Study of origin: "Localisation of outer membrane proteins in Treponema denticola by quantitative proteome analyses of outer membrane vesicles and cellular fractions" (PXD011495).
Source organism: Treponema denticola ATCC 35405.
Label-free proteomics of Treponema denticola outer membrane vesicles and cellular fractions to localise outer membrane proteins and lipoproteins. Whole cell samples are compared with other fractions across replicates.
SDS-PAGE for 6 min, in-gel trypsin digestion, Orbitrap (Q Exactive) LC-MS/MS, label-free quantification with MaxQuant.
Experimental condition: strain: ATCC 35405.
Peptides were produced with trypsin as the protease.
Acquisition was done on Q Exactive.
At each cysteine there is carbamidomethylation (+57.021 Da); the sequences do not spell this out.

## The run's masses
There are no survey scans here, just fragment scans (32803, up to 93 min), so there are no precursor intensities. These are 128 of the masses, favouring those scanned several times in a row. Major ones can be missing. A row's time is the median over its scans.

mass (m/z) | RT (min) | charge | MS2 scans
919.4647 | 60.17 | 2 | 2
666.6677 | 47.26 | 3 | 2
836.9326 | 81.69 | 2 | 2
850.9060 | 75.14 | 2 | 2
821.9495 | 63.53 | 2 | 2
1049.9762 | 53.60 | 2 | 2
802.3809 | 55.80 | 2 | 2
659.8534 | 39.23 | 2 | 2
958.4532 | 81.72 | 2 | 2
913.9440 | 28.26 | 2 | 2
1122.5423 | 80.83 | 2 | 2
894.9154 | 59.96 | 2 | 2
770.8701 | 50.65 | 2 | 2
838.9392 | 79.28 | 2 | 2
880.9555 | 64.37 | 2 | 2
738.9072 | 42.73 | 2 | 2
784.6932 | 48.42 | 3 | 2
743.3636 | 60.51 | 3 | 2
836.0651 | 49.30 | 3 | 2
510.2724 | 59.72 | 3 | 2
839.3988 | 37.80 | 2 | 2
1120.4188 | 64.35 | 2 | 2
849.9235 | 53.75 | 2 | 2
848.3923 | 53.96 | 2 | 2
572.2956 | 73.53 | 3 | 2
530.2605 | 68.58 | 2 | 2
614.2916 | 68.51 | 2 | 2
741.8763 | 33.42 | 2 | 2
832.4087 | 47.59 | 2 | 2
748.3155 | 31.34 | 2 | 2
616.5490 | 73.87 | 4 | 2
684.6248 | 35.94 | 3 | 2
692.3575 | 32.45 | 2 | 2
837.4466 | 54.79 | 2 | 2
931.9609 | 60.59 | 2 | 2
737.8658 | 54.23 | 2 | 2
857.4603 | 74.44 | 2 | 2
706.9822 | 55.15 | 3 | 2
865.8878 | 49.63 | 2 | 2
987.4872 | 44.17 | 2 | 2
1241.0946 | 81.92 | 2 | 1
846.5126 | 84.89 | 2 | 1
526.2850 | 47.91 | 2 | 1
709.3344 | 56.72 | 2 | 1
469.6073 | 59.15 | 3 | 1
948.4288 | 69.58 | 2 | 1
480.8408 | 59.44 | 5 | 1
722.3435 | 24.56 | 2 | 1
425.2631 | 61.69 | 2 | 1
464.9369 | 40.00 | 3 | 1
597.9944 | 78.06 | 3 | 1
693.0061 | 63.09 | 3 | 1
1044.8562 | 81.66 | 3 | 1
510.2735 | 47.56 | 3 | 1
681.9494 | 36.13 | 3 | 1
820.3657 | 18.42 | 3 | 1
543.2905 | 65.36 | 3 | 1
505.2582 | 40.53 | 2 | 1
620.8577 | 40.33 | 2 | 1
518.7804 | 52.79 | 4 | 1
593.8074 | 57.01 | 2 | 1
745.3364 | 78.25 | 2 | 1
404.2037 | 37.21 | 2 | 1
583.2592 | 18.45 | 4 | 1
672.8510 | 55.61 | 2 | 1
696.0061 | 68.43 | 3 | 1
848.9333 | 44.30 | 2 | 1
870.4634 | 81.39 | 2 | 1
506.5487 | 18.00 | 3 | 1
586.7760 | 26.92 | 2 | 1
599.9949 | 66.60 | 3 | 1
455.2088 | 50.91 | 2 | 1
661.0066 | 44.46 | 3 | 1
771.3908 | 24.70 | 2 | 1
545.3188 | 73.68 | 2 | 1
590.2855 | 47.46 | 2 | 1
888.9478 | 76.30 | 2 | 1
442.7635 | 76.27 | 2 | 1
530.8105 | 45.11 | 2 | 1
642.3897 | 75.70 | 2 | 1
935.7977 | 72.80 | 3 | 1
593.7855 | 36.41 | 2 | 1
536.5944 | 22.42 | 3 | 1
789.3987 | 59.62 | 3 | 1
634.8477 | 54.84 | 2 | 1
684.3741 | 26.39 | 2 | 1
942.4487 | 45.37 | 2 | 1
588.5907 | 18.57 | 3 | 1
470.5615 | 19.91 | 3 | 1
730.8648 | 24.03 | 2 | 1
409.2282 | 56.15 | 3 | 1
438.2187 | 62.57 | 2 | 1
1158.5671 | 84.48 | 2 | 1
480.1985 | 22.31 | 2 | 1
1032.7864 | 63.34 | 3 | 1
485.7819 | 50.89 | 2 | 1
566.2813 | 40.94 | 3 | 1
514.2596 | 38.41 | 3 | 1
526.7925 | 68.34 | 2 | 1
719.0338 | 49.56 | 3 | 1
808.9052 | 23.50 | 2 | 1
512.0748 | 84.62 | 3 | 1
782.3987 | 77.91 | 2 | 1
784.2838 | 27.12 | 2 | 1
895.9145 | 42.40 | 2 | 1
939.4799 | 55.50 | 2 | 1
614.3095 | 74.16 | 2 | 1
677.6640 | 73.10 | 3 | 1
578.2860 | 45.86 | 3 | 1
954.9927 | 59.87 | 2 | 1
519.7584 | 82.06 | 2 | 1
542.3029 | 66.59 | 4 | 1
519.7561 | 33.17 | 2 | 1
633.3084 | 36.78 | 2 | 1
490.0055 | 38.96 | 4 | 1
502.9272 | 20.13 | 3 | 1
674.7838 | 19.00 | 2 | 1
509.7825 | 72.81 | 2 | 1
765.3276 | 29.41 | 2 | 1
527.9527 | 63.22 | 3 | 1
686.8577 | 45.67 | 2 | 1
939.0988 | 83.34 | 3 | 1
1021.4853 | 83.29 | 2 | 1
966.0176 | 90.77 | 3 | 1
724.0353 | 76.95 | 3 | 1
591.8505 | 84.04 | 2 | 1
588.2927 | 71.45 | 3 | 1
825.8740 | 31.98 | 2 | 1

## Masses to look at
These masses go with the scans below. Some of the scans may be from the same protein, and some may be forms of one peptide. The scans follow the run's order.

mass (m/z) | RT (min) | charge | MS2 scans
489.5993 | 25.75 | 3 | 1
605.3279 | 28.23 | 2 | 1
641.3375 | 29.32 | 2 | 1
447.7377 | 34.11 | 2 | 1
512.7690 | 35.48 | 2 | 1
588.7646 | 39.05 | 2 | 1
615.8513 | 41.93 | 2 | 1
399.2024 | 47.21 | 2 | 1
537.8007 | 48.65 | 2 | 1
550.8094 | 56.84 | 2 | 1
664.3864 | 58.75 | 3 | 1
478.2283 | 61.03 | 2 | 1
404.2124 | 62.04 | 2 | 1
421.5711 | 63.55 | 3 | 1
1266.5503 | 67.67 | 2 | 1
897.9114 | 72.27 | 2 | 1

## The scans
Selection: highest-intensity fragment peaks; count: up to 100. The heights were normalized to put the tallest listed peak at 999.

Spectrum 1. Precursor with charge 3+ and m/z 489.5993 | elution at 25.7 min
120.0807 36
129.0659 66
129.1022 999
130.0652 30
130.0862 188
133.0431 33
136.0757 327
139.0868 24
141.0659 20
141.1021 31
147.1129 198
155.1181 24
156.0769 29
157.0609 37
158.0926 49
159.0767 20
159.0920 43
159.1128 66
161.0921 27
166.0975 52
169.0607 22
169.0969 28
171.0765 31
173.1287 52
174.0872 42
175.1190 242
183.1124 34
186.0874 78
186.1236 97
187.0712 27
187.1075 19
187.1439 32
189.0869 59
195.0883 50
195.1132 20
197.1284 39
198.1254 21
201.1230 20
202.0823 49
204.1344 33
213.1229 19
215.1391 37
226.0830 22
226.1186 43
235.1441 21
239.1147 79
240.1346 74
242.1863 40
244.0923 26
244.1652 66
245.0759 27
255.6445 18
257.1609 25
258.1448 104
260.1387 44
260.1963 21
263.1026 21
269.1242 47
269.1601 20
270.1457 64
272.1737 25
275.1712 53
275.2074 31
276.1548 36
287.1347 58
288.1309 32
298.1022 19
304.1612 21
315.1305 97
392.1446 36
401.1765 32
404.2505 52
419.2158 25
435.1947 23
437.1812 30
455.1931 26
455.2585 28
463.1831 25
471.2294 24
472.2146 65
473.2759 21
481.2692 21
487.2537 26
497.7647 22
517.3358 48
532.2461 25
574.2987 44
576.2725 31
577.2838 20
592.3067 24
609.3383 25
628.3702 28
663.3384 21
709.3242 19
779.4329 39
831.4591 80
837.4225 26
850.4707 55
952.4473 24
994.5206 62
Ranking:
1. GKTSVYGEQLKEK (very strong)
What each peak is:
| m/z | ion |
|---|---|
| 147.1129 | y1 |
| 276.1548 | y2 |
| 404.2505 | y3 |
| 517.3358 | y4 |
| 831.4591 | y7 |
| 994.5206 | y8 |
| 497.7647 | y8++ |
| 186.1236 | b2 |
| 473.2759 | b5 |
| 129.1022 | y1-H2O |
| 130.0862 | y1-NH3 |
| 258.1448 | y2-H2O |
| 628.3702 | y5-NH3 |
| 169.0969 | b2-NH3 |
| 269.1601 | b3-H2O |
| 270.1457 | b3-NH3 |
| 455.2585 | b5-H2O |
| 315.1305 | internal GEQ |
| 136.0757 | imm(Y) |

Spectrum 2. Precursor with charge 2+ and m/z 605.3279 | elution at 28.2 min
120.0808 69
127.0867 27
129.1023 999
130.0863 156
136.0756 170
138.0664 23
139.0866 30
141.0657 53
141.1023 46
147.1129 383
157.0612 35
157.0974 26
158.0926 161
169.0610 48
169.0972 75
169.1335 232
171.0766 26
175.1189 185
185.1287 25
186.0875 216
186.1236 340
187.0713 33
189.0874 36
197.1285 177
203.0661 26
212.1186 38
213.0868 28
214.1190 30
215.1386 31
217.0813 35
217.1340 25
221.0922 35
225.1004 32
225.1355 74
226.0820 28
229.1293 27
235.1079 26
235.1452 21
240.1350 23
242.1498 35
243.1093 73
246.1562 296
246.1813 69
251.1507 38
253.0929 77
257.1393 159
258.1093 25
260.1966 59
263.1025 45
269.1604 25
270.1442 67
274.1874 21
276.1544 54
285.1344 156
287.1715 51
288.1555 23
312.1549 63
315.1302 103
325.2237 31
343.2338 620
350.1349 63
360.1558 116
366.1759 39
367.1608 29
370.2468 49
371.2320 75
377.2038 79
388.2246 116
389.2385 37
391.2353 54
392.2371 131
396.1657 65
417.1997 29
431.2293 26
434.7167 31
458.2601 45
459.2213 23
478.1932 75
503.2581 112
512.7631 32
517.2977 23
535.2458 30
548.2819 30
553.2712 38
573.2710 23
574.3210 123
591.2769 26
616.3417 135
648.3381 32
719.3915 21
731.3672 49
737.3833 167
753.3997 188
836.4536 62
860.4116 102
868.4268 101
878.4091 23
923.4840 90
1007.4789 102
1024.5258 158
Relative to scan 1, the neutral mass is about 257.13 Da lighter. The peaks in common include that scan's b2 and y1. Moved by the same mass: scan 1's y4 to 260.1966 (y2 here), y7 to 574.3210 (y5 here), y8 to 737.3833 (y6 here).
Ranking:
1. GKTSVYGEQLK (very strong)
What each peak is:
| m/z | ion |
|---|---|
| 147.1129 | y1 |
| 260.1966 | y2 |
| 517.2977 | y4 |
| 574.3210 | y5 |
| 737.3833 | y6 |
| 836.4536 | y7 |
| 923.4840 | y8 |
| 1024.5258 | y9 |
| 186.1236 | b2 |
| 287.1715 | b3 |
| 129.1023 | y1-H2O |
| 130.0863 | y1-NH3 |
| 370.2468 | y3-H2O |
| 371.2320 | y3-NH3 |
| 169.0972 | b2-NH3 |
| 269.1604 | b3-H2O |
| 270.1442 | b3-NH3 |
| 288.1555 | internal TSV |
| 315.1302 | internal GEQ |
| 350.1349 | internal YGE |
| 478.1932 | internal YGEQ |
| 136.0756 | imm(Y) |

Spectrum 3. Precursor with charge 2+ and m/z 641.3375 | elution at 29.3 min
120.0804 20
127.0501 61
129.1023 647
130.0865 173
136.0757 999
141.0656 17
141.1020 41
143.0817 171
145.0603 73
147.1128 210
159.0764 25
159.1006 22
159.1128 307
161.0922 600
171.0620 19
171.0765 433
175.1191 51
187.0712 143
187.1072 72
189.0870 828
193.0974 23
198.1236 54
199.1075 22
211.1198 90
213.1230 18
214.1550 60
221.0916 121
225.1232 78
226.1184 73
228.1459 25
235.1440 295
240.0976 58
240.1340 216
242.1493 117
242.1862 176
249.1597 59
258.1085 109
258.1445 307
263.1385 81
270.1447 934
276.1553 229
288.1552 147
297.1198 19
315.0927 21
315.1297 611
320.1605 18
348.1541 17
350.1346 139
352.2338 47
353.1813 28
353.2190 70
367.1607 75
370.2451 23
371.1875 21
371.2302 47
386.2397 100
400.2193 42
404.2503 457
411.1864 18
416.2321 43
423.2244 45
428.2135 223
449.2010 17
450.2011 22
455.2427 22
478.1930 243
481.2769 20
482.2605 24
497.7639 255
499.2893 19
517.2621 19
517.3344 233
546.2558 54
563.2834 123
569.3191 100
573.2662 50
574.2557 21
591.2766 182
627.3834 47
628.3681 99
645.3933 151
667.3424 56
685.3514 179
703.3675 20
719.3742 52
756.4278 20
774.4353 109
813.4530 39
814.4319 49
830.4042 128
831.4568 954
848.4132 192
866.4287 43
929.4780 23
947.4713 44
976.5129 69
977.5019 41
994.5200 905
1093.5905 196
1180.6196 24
Against scan 1, this peptide measures about 185.12 Da lighter. Recurring here: scan 1's y1, y2, y3, y4, y7, y8 and y8++. Shifted by that mass: that scan's b5 to 288.1552 (b3 here).
Ranking:
1. TSVYGEQLKEK (very strong)
What each peak is:
| m/z | ion |
|---|---|
| 147.1128 | y1 |
| 276.1553 | y2 |
| 404.2503 | y3 |
| 517.3344 | y4 |
| 645.3933 | y5 |
| 774.4353 | y6 |
| 831.4568 | y7 |
| 416.2321 | y7++ |
| 994.5200 | y8 |
| 497.7639 | y8++ |
| 1093.5905 | y9 |
| 1180.6196 | y10 |
| 189.0870 | b2 |
| 288.1552 | b3 |
| 129.1023 | y1-H2O |
| 130.0865 | y1-NH3 |
| 258.1445 | y2-H2O |
| 386.2397 | y3-H2O |
| 627.3834 | y5-H2O |
| 628.3681 | y5-NH3 |
| 756.4278 | y6-H2O |
| 813.4530 | y7-H2O |
| 814.4319 | y7-NH3 |
| 976.5129 | y8-H2O |
| 977.5019 | y8-NH3 |
| 171.0765 | b2-H2O |
| 270.1447 | b3-H2O |
| 161.0922 | a2 |
| 159.0764 | internal GE-CO |
| 159.1128 | internal SV-CO |
| 187.0712 | internal GE |
| 187.1072 | internal SV |
| 193.0974 | internal YG-CO |
| 214.1550 | internal QL-CO |
| 221.0916 | internal YG |
| 235.1440 | internal VY-CO |
| 240.0976 | internal EQ-H2O |
| 242.1493 | internal QL |
| 242.1862 | internal LK |
| 258.1085 | internal EQ |
| 263.1385 | internal VY |
| 297.1198 | internal GEQ-H2O |
| 315.1297 | internal GEQ |
| 320.1605 | internal VYG |
| 350.1346 | internal YGE |
| 353.2190 | internal LKE-H2O |
| 370.2451 | internal QLK |
| 371.2302 | internal LKE |
| 428.2135 | internal GEQL |
| 449.2010 | internal VYGE |
| 478.1930 | internal YGEQ |
| 499.2893 | internal EQLK |
| 136.0757 | imm(Y) |

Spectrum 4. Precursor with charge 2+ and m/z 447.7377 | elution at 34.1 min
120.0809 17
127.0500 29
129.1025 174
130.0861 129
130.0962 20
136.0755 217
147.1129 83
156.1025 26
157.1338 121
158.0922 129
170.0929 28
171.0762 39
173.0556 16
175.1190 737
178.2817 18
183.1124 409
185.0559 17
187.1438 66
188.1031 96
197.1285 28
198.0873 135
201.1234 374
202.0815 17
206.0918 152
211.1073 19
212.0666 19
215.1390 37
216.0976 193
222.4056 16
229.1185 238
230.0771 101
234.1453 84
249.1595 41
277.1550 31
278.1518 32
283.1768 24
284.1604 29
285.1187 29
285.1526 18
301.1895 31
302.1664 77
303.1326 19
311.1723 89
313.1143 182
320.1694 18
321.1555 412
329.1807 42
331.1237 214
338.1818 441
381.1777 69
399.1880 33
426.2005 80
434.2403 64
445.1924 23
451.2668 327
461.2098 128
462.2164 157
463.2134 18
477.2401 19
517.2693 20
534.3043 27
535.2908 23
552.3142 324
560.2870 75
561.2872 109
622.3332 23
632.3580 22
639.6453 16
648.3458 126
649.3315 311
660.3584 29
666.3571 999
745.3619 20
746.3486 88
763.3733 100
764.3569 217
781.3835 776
Ranking:
1. LDNTIYR (very strong)
What each peak is:
| m/z | ion |
|---|---|
| 175.1190 | y1 |
| 338.1818 | y2 |
| 451.2668 | y3 |
| 552.3142 | y4 |
| 666.3571 | y5 |
| 781.3835 | y6 |
| 229.1185 | b2 |
| 158.0922 | y1-NH3 |
| 320.1694 | y2-H2O |
| 321.1555 | y2-NH3 |
| 434.2403 | y3-NH3 |
| 534.3043 | y4-H2O |
| 535.2908 | y4-NH3 |
| 648.3458 | y5-H2O |
| 649.3315 | y5-NH3 |
| 763.3733 | y6-H2O |
| 764.3569 | y6-NH3 |
| 211.1073 | b2-H2O |
| 426.2005 | b4-H2O |
| 201.1234 | a2 |
| 187.1438 | internal TI-CO |
| 188.1031 | internal NT-CO |
| 197.1285 | internal TI-H2O |
| 198.0873 | internal NT-H2O |
| 202.0815 | internal DN-CO |
| 215.1390 | internal TI |
| 216.0976 | internal NT |
| 230.0771 | internal DN |
| 249.1595 | internal IY-CO |
| 277.1550 | internal IY |
| 311.1723 | internal NTI-H2O |
| 313.1143 | internal DNT-H2O |
| 329.1807 | internal NTI |
| 331.1237 | internal DNT |
| 136.0755 | imm(Y) |

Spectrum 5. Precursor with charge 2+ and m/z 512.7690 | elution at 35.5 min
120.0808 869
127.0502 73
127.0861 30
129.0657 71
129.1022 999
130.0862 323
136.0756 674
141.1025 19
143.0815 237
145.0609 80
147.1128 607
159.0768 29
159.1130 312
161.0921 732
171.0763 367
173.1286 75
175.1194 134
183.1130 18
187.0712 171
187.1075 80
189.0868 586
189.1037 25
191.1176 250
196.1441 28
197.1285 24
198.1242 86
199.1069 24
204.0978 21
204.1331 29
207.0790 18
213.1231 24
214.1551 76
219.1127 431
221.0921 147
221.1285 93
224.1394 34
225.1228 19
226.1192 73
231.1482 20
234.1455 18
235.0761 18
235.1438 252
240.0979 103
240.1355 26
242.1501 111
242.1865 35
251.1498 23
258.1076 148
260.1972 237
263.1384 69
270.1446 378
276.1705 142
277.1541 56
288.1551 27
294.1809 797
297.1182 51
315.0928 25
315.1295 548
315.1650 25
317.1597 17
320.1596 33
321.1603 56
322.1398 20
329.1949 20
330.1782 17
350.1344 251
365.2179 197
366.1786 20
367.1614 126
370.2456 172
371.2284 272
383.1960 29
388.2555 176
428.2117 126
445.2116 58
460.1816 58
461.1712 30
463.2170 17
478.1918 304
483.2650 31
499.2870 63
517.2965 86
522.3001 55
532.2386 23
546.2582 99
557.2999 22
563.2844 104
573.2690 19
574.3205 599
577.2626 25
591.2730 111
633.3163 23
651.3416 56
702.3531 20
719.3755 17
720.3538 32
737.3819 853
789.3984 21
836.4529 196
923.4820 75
Against scan 2, this peptide measures about 185.12 Da lighter. Recurring here: scan 2's y1, y2, y4, y5, y6, y7 and y8.
Ranking:
1. TSVYGEQLK (very strong)
What each peak is:
| m/z | ion |
|---|---|
| 147.1128 | y1 |
| 260.1972 | y2 |
| 388.2555 | y3 |
| 517.2965 | y4 |
| 574.3205 | y5 |
| 737.3819 | y6 |
| 836.4529 | y7 |
| 923.4820 | y8 |
| 189.0868 | b2 |
| 288.1551 | b3 |
| 129.1022 | y1-H2O |
| 130.0862 | y1-NH3 |
| 242.1865 | y2-H2O |
| 370.2456 | y3-H2O |
| 371.2284 | y3-NH3 |
| 499.2870 | y4-H2O |
| 719.3755 | y6-H2O |
| 720.3538 | y6-NH3 |
| 171.0763 | b2-H2O |
| 270.1446 | b3-H2O |
| 161.0921 | a2 |
| 159.0768 | internal GE-CO |
| 159.1130 | internal SV-CO |
| 187.0712 | internal GE |
| 187.1075 | internal SV |
| 214.1551 | internal QL-CO |
| 221.0921 | internal YG |
| 235.1438 | internal VY-CO |
| 240.0979 | internal EQ-H2O |
| 242.1501 | internal QL |
| 258.1076 | internal EQ |
| 263.1384 | internal VY |
| 297.1182 | internal GEQ-H2O |
| 315.1295 | internal GEQ |
| 320.1596 | internal VYG |
| 350.1344 | internal YGE |
| 428.2117 | internal GEQL |
| 478.1918 | internal YGEQ |
| 136.0756 | imm(Y) |

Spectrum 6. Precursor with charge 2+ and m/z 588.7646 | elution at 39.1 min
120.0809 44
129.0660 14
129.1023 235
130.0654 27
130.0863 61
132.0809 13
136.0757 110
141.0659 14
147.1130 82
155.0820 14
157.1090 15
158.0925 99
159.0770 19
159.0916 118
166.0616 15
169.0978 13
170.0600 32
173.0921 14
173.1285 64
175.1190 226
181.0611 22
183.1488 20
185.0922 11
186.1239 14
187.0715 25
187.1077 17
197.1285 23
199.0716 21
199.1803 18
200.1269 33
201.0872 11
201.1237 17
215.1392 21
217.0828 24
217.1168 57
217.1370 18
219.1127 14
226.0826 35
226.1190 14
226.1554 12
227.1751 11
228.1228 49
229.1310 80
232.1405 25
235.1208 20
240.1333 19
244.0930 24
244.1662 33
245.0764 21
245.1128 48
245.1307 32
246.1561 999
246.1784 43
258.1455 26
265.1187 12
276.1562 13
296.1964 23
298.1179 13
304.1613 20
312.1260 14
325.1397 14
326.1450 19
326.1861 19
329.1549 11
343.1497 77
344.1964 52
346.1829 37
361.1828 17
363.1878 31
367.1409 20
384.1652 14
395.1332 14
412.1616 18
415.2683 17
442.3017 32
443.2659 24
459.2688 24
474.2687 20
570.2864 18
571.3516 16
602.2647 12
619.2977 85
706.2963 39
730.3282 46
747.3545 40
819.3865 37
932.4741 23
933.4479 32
Ranking:
1. ENWQCLNGR (very strong)
What each peak is:
| m/z | ion |
|---|---|
| 175.1190 | y1 |
| 232.1405 | y2 |
| 346.1829 | y3 |
| 459.2688 | y4 |
| 619.2977 | y5 |
| 747.3545 | y6 |
| 244.0930 | b2 |
| 157.1090 | y1-H2O |
| 158.0925 | y1-NH3 |
| 329.1549 | y3-NH3 |
| 730.3282 | y6-NH3 |
| 226.0826 | b2-H2O |
| 412.1616 | b3-H2O |
| 159.0916 | imm(W) |

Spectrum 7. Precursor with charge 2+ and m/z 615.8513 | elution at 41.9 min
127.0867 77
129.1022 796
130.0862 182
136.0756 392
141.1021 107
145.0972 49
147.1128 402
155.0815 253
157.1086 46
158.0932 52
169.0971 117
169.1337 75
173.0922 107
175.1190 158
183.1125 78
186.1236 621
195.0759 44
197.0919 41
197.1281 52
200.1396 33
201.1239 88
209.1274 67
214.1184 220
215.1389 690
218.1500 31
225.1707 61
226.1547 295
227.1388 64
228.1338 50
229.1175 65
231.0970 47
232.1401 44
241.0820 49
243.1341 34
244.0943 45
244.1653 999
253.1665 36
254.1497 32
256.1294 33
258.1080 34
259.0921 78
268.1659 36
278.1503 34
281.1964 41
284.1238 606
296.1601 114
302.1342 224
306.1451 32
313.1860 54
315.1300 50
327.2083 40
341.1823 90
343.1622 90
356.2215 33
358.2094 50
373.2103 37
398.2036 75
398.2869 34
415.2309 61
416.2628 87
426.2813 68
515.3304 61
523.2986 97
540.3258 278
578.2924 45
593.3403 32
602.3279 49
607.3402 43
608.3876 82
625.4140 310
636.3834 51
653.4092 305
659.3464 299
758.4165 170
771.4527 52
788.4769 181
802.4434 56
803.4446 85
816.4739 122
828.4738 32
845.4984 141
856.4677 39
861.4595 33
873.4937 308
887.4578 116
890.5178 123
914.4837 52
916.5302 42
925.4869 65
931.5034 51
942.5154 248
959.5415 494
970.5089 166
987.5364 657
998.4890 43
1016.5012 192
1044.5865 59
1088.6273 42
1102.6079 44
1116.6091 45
Ranking:
1. RLGVNIYGNPK (very strong)
What each peak is:
| m/z | ion |
|---|---|
| 147.1128 | y1 |
| 244.1653 | y2 |
| 358.2094 | y3 |
| 415.2309 | y4 |
| 578.2924 | y5 |
| 426.2813 | b4 |
| 540.3258 | b5 |
| 653.4092 | b6 |
| 816.4739 | b7 |
| 873.4937 | b8 |
| 987.5364 | b9 |
| 129.1022 | y1-H2O |
| 130.0862 | y1-NH3 |
| 226.1547 | y2-H2O |
| 227.1388 | y2-NH3 |
| 341.1823 | y3-NH3 |
| 398.2036 | y4-NH3 |
| 887.4578 | y8-NH3 |
| 253.1665 | b2-NH3 |
| 523.2986 | b5-NH3 |
| 636.3834 | b6-NH3 |
| 856.4677 | b8-NH3 |
| 970.5089 | b9-NH3 |
| 398.2869 | a4 |
| 625.4140 | a6 |
| 788.4769 | a7 |
| 845.4984 | a8 |
| 959.5415 | a9 |
| 607.3402 | precursor-NH3++ |
| 136.0756 | imm(Y) |

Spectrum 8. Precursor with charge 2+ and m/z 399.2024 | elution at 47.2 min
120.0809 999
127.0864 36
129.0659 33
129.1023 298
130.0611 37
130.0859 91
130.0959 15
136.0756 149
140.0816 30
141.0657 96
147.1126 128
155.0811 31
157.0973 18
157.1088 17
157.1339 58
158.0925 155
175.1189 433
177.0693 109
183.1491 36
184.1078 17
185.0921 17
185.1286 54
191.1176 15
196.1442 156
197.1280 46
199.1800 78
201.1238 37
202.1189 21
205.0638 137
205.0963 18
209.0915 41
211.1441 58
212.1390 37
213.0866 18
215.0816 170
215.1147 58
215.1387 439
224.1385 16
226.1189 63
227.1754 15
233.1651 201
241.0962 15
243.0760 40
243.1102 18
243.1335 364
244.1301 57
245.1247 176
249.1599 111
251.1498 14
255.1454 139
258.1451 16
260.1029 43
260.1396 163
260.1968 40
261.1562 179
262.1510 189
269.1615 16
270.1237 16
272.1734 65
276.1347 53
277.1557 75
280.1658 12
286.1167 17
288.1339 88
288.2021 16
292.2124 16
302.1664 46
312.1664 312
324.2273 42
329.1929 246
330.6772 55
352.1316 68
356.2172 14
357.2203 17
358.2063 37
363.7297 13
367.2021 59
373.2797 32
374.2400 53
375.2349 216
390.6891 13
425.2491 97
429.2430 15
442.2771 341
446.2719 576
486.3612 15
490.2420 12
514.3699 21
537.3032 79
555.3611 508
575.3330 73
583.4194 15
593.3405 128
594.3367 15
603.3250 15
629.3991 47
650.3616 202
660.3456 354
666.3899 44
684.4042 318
Ranking:
1. M(+15.99)GFAISR (very strong)
What each peak is:
| m/z | ion |
|---|---|
| 175.1189 | y1 |
| 262.1510 | y2 |
| 375.2349 | y3 |
| 446.2719 | y4 |
| 593.3405 | y5 |
| 650.3616 | y6 |
| 205.0638 | b2 |
| 352.1316 | b3 |
| 157.1088 | y1-H2O |
| 158.0925 | y1-NH3 |
| 245.1247 | y2-NH3 |
| 357.2203 | y3-H2O |
| 358.2063 | y3-NH3 |
| 429.2430 | y4-NH3 |
| 575.3330 | y5-H2O |
| 141.0657 | b2-CH4SO |
| 288.1339 | b3-CH4SO |
| 177.0693 | a2 |
| 367.2021 | precursor-CH4SO++ |
| 390.6891 | precursor-NH3++ |
| 276.1347 | internal GFA |
| 120.0809 | imm(F) |

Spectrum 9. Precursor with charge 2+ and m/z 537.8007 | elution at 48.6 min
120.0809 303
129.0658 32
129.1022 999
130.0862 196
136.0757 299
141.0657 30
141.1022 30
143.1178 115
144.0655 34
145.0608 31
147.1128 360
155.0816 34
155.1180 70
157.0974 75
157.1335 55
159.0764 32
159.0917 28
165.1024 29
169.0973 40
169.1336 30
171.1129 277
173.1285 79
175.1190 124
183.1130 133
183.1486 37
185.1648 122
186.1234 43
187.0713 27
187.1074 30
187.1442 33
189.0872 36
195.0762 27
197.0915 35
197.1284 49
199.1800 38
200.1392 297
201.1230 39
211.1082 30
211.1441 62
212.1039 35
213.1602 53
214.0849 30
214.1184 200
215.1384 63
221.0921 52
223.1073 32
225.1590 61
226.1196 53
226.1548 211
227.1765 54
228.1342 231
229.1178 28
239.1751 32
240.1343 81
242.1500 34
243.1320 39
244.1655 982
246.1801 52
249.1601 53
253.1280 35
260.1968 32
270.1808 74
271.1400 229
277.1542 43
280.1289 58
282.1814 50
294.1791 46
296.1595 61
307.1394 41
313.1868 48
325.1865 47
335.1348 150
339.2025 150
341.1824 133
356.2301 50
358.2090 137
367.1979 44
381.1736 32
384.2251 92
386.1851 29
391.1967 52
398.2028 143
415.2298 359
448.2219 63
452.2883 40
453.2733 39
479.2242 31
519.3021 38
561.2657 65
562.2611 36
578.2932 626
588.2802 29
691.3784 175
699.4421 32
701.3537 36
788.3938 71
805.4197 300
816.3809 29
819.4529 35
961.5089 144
Against scan 7, this peptide measures about 156.10 Da lighter. Shared peaks include that scan's y1, y2, y3, y4 and y5. Shifted by that mass: that scan's b4 to 270.1808 (b3 here), b5 to 384.2251 (b4 here).
Ranking:
1. LGVNIYGNPK (very strong)
What each peak is:
| m/z | ion |
|---|---|
| 147.1128 | y1 |
| 244.1655 | y2 |
| 358.2090 | y3 |
| 415.2298 | y4 |
| 578.2932 | y5 |
| 691.3784 | y6 |
| 805.4197 | y7 |
| 961.5089 | y9 |
| 171.1129 | b2 |
| 270.1808 | b3 |
| 384.2251 | b4 |
| 129.1022 | y1-H2O |
| 130.0862 | y1-NH3 |
| 226.1548 | y2-H2O |
| 341.1824 | y3-NH3 |
| 398.2028 | y4-NH3 |
| 561.2657 | y5-NH3 |
| 788.3938 | y7-NH3 |
| 367.1979 | b4-NH3 |
| 143.1178 | a2 |
| 356.2301 | a4 |
| 157.0974 | internal GV |
| 186.1234 | internal VN-CO |
| 200.1392 | internal NI-CO |
| 212.1039 | internal NP |
| 214.1184 | internal VN |
| 221.0921 | internal YG |
| 228.1342 | internal NI |
| 249.1601 | internal IY-CO |
| 271.1400 | internal GVN |
| 277.1542 | internal IY |
| 335.1348 | internal YGN |
| 391.1967 | internal NIY |
| 448.2219 | internal NIYG |
| 136.0757 | imm(Y) |

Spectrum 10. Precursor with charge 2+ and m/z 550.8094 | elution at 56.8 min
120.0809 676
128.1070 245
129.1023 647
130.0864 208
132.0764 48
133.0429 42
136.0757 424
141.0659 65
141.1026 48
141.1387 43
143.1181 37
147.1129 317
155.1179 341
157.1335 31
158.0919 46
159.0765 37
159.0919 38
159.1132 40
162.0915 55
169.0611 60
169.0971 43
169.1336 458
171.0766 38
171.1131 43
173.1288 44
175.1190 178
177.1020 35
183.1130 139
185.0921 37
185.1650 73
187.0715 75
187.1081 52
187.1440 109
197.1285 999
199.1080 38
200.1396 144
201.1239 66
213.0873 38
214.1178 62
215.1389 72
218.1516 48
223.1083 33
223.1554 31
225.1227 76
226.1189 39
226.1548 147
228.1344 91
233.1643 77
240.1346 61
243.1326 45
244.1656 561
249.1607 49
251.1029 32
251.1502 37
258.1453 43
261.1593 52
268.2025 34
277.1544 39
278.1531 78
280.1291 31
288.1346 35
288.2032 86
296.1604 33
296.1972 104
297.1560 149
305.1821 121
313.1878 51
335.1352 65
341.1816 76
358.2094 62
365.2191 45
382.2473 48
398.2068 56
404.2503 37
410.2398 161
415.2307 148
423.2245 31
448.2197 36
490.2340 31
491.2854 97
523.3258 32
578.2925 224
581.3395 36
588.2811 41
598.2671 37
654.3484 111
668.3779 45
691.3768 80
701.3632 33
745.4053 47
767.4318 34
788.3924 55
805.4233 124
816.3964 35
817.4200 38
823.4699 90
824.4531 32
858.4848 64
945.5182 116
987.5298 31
Relative to scan 9, the neutral mass is about 26.02 Da heavier. Shared peaks include that scan's y1, y2, y3, y4, y5, y6 and y7. Shifted by that mass: that scan's b2 to 197.1285, b3 to 296.1972, b4 to 410.2398.
Ranking:
1. (+26.02)-LGVNIYGNPK (strong)
What each peak is:
| m/z | ion |
|---|---|
| 147.1129 | y1 |
| 244.1656 | y2 |
| 358.2094 | y3 |
| 415.2307 | y4 |
| 578.2925 | y5 |
| 691.3768 | y6 |
| 805.4233 | y7 |
| 197.1285 | b2 |
| 296.1972 | b3 |
| 410.2398 | b4 |
| 523.3258 | b5 |
| 129.1023 | y1-H2O |
| 130.0864 | y1-NH3 |
| 226.1548 | y2-H2O |
| 341.1816 | y3-NH3 |
| 398.2068 | y4-NH3 |
| 788.3924 | y7-NH3 |
| 668.3779 | b6-H2O |
| 169.1336 | a2 |
| 268.2025 | a3 |
| 382.2473 | a4 |
| 335.1352 | internal YGN |
| 448.2197 | internal NIYG |
| 136.0757 | imm(Y) |

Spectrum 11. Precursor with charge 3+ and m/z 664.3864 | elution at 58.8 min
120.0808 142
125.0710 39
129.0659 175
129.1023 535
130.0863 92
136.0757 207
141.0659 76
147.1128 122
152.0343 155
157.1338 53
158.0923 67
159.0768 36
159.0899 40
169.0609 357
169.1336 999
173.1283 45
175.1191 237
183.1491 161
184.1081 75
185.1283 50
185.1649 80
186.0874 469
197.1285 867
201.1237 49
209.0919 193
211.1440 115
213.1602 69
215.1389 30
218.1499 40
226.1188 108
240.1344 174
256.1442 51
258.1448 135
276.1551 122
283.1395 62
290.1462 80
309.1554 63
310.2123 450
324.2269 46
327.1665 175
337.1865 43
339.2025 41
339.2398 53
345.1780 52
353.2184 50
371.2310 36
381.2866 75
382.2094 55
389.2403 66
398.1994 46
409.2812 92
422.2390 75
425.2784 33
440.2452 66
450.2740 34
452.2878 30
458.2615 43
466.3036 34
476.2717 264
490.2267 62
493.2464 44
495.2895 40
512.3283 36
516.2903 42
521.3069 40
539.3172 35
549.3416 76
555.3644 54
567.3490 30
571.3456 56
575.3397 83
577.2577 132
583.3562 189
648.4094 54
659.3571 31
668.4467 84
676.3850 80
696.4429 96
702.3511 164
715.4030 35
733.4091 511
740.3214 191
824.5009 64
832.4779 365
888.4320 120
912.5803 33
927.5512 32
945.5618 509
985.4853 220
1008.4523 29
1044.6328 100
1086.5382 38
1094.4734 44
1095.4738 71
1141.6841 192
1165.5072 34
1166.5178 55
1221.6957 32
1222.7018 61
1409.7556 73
Ranking:
1. NKPIKPLLTPWGENLNR at M+1 (moderate)
What each peak is:
| m/z | ion |
|---|---|
| 175.1191 | y1 |
| 516.2903 | y4 |
| 702.3511 | y6 |
| 888.4320 | y7 |
| 985.4853 | y8 |
| 493.2464 | y8++ |
| 1086.5382 | y9 |
| 1409.7556 | y12 |
| 158.0923 | y1-NH3 |
| 226.1188 | b2-NH3 |
| 159.0899 | imm(W) |

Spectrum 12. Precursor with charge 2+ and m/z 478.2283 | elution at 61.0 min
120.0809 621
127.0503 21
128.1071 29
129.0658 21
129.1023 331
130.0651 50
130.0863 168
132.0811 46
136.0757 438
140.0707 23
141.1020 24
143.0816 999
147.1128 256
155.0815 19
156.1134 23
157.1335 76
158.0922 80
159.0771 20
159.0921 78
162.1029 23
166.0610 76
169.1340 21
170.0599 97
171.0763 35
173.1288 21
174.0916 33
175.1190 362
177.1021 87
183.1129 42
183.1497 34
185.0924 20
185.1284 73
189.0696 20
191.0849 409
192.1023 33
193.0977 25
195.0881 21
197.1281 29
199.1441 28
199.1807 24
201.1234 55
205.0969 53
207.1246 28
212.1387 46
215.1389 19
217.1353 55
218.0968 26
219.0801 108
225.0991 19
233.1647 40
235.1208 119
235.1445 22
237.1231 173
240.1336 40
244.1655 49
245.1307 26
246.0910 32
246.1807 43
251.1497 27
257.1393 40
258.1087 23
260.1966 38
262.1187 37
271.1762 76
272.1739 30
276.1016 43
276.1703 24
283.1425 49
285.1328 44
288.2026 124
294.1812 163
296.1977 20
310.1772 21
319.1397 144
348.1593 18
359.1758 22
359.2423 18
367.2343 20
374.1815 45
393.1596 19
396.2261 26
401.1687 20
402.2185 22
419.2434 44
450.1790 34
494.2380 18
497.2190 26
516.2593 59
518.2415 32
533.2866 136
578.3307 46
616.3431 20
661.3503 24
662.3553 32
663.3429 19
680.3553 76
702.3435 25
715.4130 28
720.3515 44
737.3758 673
Ranking:
1. SMGFNMLR (very strong)
What each peak is:
| m/z | ion |
|---|---|
| 175.1190 | y1 |
| 288.2026 | y2 |
| 419.2434 | y3 |
| 533.2866 | y4 |
| 680.3553 | y5 |
| 737.3758 | y6 |
| 219.0801 | b2 |
| 276.1016 | b3 |
| 158.0922 | y1-NH3 |
| 271.1762 | y2-NH3 |
| 402.2185 | y3-NH3 |
| 516.2593 | y4-NH3 |
| 720.3515 | y6-NH3 |
| 191.0849 | a2 |
| 319.1397 | internal GFN |
| 359.1758 | internal NML |
| 393.1596 | internal FNM |
| 450.1790 | internal MGFN |
| 120.0809 | imm(F) |

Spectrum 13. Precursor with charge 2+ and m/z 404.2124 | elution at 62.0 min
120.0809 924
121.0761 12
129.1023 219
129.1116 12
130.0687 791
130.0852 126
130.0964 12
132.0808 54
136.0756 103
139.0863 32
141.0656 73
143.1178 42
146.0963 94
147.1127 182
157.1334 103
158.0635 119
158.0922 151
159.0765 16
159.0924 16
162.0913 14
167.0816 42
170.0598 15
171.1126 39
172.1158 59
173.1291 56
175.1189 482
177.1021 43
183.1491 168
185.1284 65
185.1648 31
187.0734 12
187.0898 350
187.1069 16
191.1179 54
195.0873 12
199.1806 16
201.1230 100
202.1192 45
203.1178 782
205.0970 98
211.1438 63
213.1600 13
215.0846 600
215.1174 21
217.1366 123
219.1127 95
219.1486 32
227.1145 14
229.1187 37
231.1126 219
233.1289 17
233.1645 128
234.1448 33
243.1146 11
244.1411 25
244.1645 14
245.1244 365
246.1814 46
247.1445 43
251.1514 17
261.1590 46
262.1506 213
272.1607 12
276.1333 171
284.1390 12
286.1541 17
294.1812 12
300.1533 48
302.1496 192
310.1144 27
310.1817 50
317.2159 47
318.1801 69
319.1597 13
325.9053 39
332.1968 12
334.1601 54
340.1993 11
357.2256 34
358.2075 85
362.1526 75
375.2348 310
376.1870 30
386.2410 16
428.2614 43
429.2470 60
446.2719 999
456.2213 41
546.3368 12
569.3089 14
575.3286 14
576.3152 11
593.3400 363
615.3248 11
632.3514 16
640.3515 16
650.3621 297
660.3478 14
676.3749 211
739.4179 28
Compared with scan 8, this peptide measures about 10.02 Da heavier. The peaks in common include that scan's y1, y2, y3, y4, y5 and y6. Moved by the same mass: scan 8's b2 to 215.0846, b3 to 362.1526.
Ranking:
1. (+26.02)-MGFAISR (strong)
What each peak is:
| m/z | ion |
|---|---|
| 175.1189 | y1 |
| 262.1506 | y2 |
| 375.2348 | y3 |
| 446.2719 | y4 |
| 593.3400 | y5 |
| 650.3621 | y6 |
| 158.0635 | b1 |
| 215.0846 | b2 |
| 362.1526 | b3 |
| 158.0922 | y1-NH3 |
| 244.1411 | y2-H2O |
| 245.1244 | y2-NH3 |
| 357.2256 | y3-H2O |
| 358.2075 | y3-NH3 |
| 428.2614 | y4-H2O |
| 429.2470 | y4-NH3 |
| 575.3286 | y5-H2O |
| 576.3152 | y5-NH3 |
| 632.3514 | y6-H2O |
| 130.0687 | a1 |
| 187.0898 | a2 |
| 334.1601 | a3 |
| 157.1334 | internal AI-CO |
| 173.1291 | internal IS-CO |
| 177.1021 | internal GF-CO |
| 185.1284 | internal AI |
| 191.1179 | internal FA-CO |
| 201.1230 | internal IS |
| 205.0970 | internal GF |
| 219.1127 | internal FA |
| 272.1607 | internal AIS |
| 276.1333 | internal GFA |
| 332.1968 | internal FAI |
| 120.0809 | imm(F) |

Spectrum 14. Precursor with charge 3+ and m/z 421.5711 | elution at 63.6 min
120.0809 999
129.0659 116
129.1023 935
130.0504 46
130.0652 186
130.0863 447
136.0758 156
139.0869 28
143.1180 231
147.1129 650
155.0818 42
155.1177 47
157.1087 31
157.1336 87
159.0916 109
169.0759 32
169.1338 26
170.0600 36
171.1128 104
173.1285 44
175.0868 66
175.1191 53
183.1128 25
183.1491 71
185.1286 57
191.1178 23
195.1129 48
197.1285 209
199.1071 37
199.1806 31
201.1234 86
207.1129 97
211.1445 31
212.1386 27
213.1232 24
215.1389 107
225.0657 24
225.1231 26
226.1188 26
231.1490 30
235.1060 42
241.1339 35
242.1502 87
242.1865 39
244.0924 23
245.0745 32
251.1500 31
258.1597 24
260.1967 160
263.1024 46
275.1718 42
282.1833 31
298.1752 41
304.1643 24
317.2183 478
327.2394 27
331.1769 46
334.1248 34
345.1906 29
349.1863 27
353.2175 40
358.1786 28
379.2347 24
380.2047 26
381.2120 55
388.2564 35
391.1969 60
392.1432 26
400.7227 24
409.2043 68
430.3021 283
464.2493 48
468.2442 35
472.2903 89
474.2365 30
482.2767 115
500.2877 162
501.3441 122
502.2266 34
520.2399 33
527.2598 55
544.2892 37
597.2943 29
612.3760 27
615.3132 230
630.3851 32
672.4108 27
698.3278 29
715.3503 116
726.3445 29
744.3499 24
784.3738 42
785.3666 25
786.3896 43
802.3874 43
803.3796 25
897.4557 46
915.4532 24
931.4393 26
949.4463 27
Ranking:
1. EIKFDEALGLK (very strong)
What each peak is:
| m/z | ion |
|---|---|
| 147.1129 | y1 |
| 260.1967 | y2 |
| 317.2183 | y3 |
| 430.3021 | y4 |
| 501.3441 | y5 |
| 630.3851 | y6 |
| 129.1023 | y1-H2O |
| 130.0863 | y1-NH3 |
| 242.1865 | y2-H2O |
| 612.3760 | y6-H2O |
| 225.1231 | b2-H2O |
| 353.2175 | b3-H2O |
| 500.2877 | b4-H2O |
| 615.3132 | b5-H2O |
| 744.3499 | b6-H2O |
| 215.1389 | a2 |
| 143.1180 | internal LG-CO |
| 157.1336 | internal AL-CO |
| 171.1128 | internal LG |
| 185.1286 | internal AL |
| 235.1060 | internal FD-CO |
| 242.1502 | internal ALG |
| 245.0745 | internal DE |
| 263.1024 | internal FD |
| 391.1969 | internal KFD |
| 392.1432 | internal FDE |
| 520.2399 | internal KFDE |
| 120.0809 | imm(F) |

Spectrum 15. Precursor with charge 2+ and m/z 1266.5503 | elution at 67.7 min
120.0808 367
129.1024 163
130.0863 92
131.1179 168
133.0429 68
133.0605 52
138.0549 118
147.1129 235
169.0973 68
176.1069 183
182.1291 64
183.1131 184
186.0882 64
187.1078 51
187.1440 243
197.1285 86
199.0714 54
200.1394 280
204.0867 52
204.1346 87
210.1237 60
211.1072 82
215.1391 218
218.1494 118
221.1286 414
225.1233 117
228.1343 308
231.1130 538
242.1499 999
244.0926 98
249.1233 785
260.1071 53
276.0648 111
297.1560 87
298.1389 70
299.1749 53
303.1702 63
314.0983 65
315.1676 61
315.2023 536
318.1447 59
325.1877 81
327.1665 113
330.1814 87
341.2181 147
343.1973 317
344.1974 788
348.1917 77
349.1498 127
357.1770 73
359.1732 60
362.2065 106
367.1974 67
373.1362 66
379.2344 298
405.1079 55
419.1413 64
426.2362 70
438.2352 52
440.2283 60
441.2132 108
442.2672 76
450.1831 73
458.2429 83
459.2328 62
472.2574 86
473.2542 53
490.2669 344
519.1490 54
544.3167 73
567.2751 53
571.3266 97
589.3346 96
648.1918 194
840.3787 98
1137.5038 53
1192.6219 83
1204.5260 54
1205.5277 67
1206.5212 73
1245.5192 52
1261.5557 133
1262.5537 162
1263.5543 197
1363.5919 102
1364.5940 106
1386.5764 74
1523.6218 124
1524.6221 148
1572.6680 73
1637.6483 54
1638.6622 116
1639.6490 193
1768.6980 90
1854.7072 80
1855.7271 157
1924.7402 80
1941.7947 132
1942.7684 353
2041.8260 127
Ranking:
1. DCENEIVVSVTDNTDTGDEAYGK at M+1 (strong)
What each peak is:
| m/z | ion |
|---|---|
| 147.1129 | y1 |
| 204.1346 | y2 |
| 367.1974 | y3 |
| 438.2352 | y4 |
| 567.2751 | y5 |
| 840.3787 | y8 |
| 1386.5764 | y13 |
| 1572.6680 | y15 |
| 276.0648 | b2 |
| 405.1079 | b3 |
| 519.1490 | b4 |
| 648.1918 | b5 |
| 129.1024 | y1-H2O |
| 130.0863 | y1-NH3 |
| 187.1078 | y2-NH3 |
| 133.0429 | imm(C(cam)) |

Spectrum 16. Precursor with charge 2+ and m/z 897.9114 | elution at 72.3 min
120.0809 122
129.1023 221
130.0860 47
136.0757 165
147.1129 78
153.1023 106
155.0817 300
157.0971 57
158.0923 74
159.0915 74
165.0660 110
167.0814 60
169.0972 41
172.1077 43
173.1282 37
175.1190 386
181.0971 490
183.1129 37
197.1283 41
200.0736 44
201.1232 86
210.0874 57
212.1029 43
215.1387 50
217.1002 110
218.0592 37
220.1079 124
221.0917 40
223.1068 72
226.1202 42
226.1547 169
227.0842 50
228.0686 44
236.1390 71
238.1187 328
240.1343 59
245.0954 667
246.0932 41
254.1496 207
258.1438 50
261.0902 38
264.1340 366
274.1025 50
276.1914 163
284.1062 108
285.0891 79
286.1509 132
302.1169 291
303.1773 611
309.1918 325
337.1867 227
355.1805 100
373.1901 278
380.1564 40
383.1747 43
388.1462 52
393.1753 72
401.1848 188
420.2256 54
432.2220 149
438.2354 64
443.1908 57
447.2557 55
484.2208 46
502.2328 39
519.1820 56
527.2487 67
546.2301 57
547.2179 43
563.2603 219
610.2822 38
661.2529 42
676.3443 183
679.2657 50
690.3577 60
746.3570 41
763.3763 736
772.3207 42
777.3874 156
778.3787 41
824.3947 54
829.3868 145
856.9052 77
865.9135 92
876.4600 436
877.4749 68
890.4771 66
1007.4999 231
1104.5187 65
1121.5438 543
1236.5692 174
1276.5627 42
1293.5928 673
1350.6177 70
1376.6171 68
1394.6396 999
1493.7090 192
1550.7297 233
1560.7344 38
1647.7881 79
Ranking:
1. M(+15.99)PGVTGDNMISLMEQR (very strong)
What each peak is:
| m/z | ion |
|---|---|
| 175.1190 | y1 |
| 303.1773 | y2 |
| 432.2220 | y3 |
| 563.2603 | y4 |
| 676.3443 | y5 |
| 763.3763 | y6 |
| 876.4600 | y7 |
| 1007.4999 | y8 |
| 1121.5438 | y9 |
| 1236.5692 | y10 |
| 1293.5928 | y11 |
| 1394.6396 | y12 |
| 1493.7090 | y13 |
| 1550.7297 | y14 |
| 1647.7881 | y15 |
| 824.3947 | y15++ |
| 245.0954 | b2 |
| 302.1169 | b3 |
| 401.1848 | b4 |
| 502.2328 | b5 |
| 158.0923 | y1-NH3 |
| 286.1509 | y2-NH3 |
| 546.2301 | y4-NH3 |
| 746.3570 | y6-NH3 |
| 1104.5187 | y9-NH3 |
| 1276.5627 | y11-NH3 |
| 1376.6171 | y12-H2O |
| 181.0971 | b2-CH4SO |
| 227.0842 | b2-H2O |
| 238.1187 | b3-CH4SO |
| 284.1062 | b3-H2O |
| 337.1867 | b4-CH4SO |
| 383.1747 | b4-H2O |
| 438.2354 | b5-CH4SO |
| 484.2208 | b5-H2O |
| 610.2822 | b7-CH4SO |
| 217.1002 | a2 |
| 373.1901 | a4 |
| 865.9135 | precursor-CH4SO++ |
| 129.1023 | internal GV-CO |
| 155.0817 | internal PG |
| 157.0971 | internal GV |
| 173.1282 | internal VT-CO |
| 183.1129 | internal VT-H2O |
| 201.1232 | internal VT |
| 240.1343 | internal GVT-H2O |
| 254.1496 | internal PGV |
| 258.1438 | internal GVT |
| 261.0902 | internal ME |
| 274.1025 | internal TGD |
| 388.1462 | internal TGDN |
| 527.2487 | internal PGVTGD |

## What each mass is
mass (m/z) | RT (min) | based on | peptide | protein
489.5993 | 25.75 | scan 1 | GKTSVYGEQLKEK | rpsD
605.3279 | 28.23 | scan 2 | GKTSVYGEQLK | rpsD
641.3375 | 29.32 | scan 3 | TSVYGEQLKEK | rpsD
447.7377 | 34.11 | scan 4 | LDNTIYR | rpsD
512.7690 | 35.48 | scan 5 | TSVYGEQLK | rpsD
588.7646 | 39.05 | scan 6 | ENWQCLNGR | Glycosyl hydrolase, family 2 (Q73LY2)
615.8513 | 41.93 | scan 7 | RLGVNIYGNPK | rpsD
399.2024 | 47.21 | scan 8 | M(+15.99)GFAISR | rpsD
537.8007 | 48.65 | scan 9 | LGVNIYGNPK | rpsD
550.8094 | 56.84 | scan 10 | (+26.02)-LGVNIYGNPK | rpsD
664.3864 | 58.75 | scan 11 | NKPIKPLLTPWGENLNR at M+1 (uncertain) | Glycosyl hydrolase, family 2 (Q73LY2), if the peptide is right
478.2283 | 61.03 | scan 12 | SMGFNMLR | Glycosyl hydrolase, family 2 (Q73LY2)
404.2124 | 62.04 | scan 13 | (+26.02)-MGFAISR | rpsD
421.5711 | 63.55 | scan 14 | EIKFDEALGLK | Glycosyl hydrolase, family 2 (Q73LY2)
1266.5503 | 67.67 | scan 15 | DCENEIVVSVTDNTDTGDEAYGK at M+1 | Glycosyl hydrolase, family 2 (Q73LY2)
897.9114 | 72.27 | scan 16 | M(+15.99)PGVTGDNMISLMEQR | rpsD

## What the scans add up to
- Scans 1, 2, 3, 4, 5, 7, 8, 9, 10, 13 and 16: 9 peptides of Small ribosomal subunit protein uS4 (rpsD, Q73LC2). These scans cover residues 13-23, 45-57 and 81-110 of its 206 residues.
- Scans 6, 12, 14 and 15: 4 peptides of Glycosyl hydrolase, family 2 (TDE_1730, Q73LY2). These scans cover residues 35-43, 142-164, 337-344 and 573-583 of its 600 residues. Scan 11 may belong here too.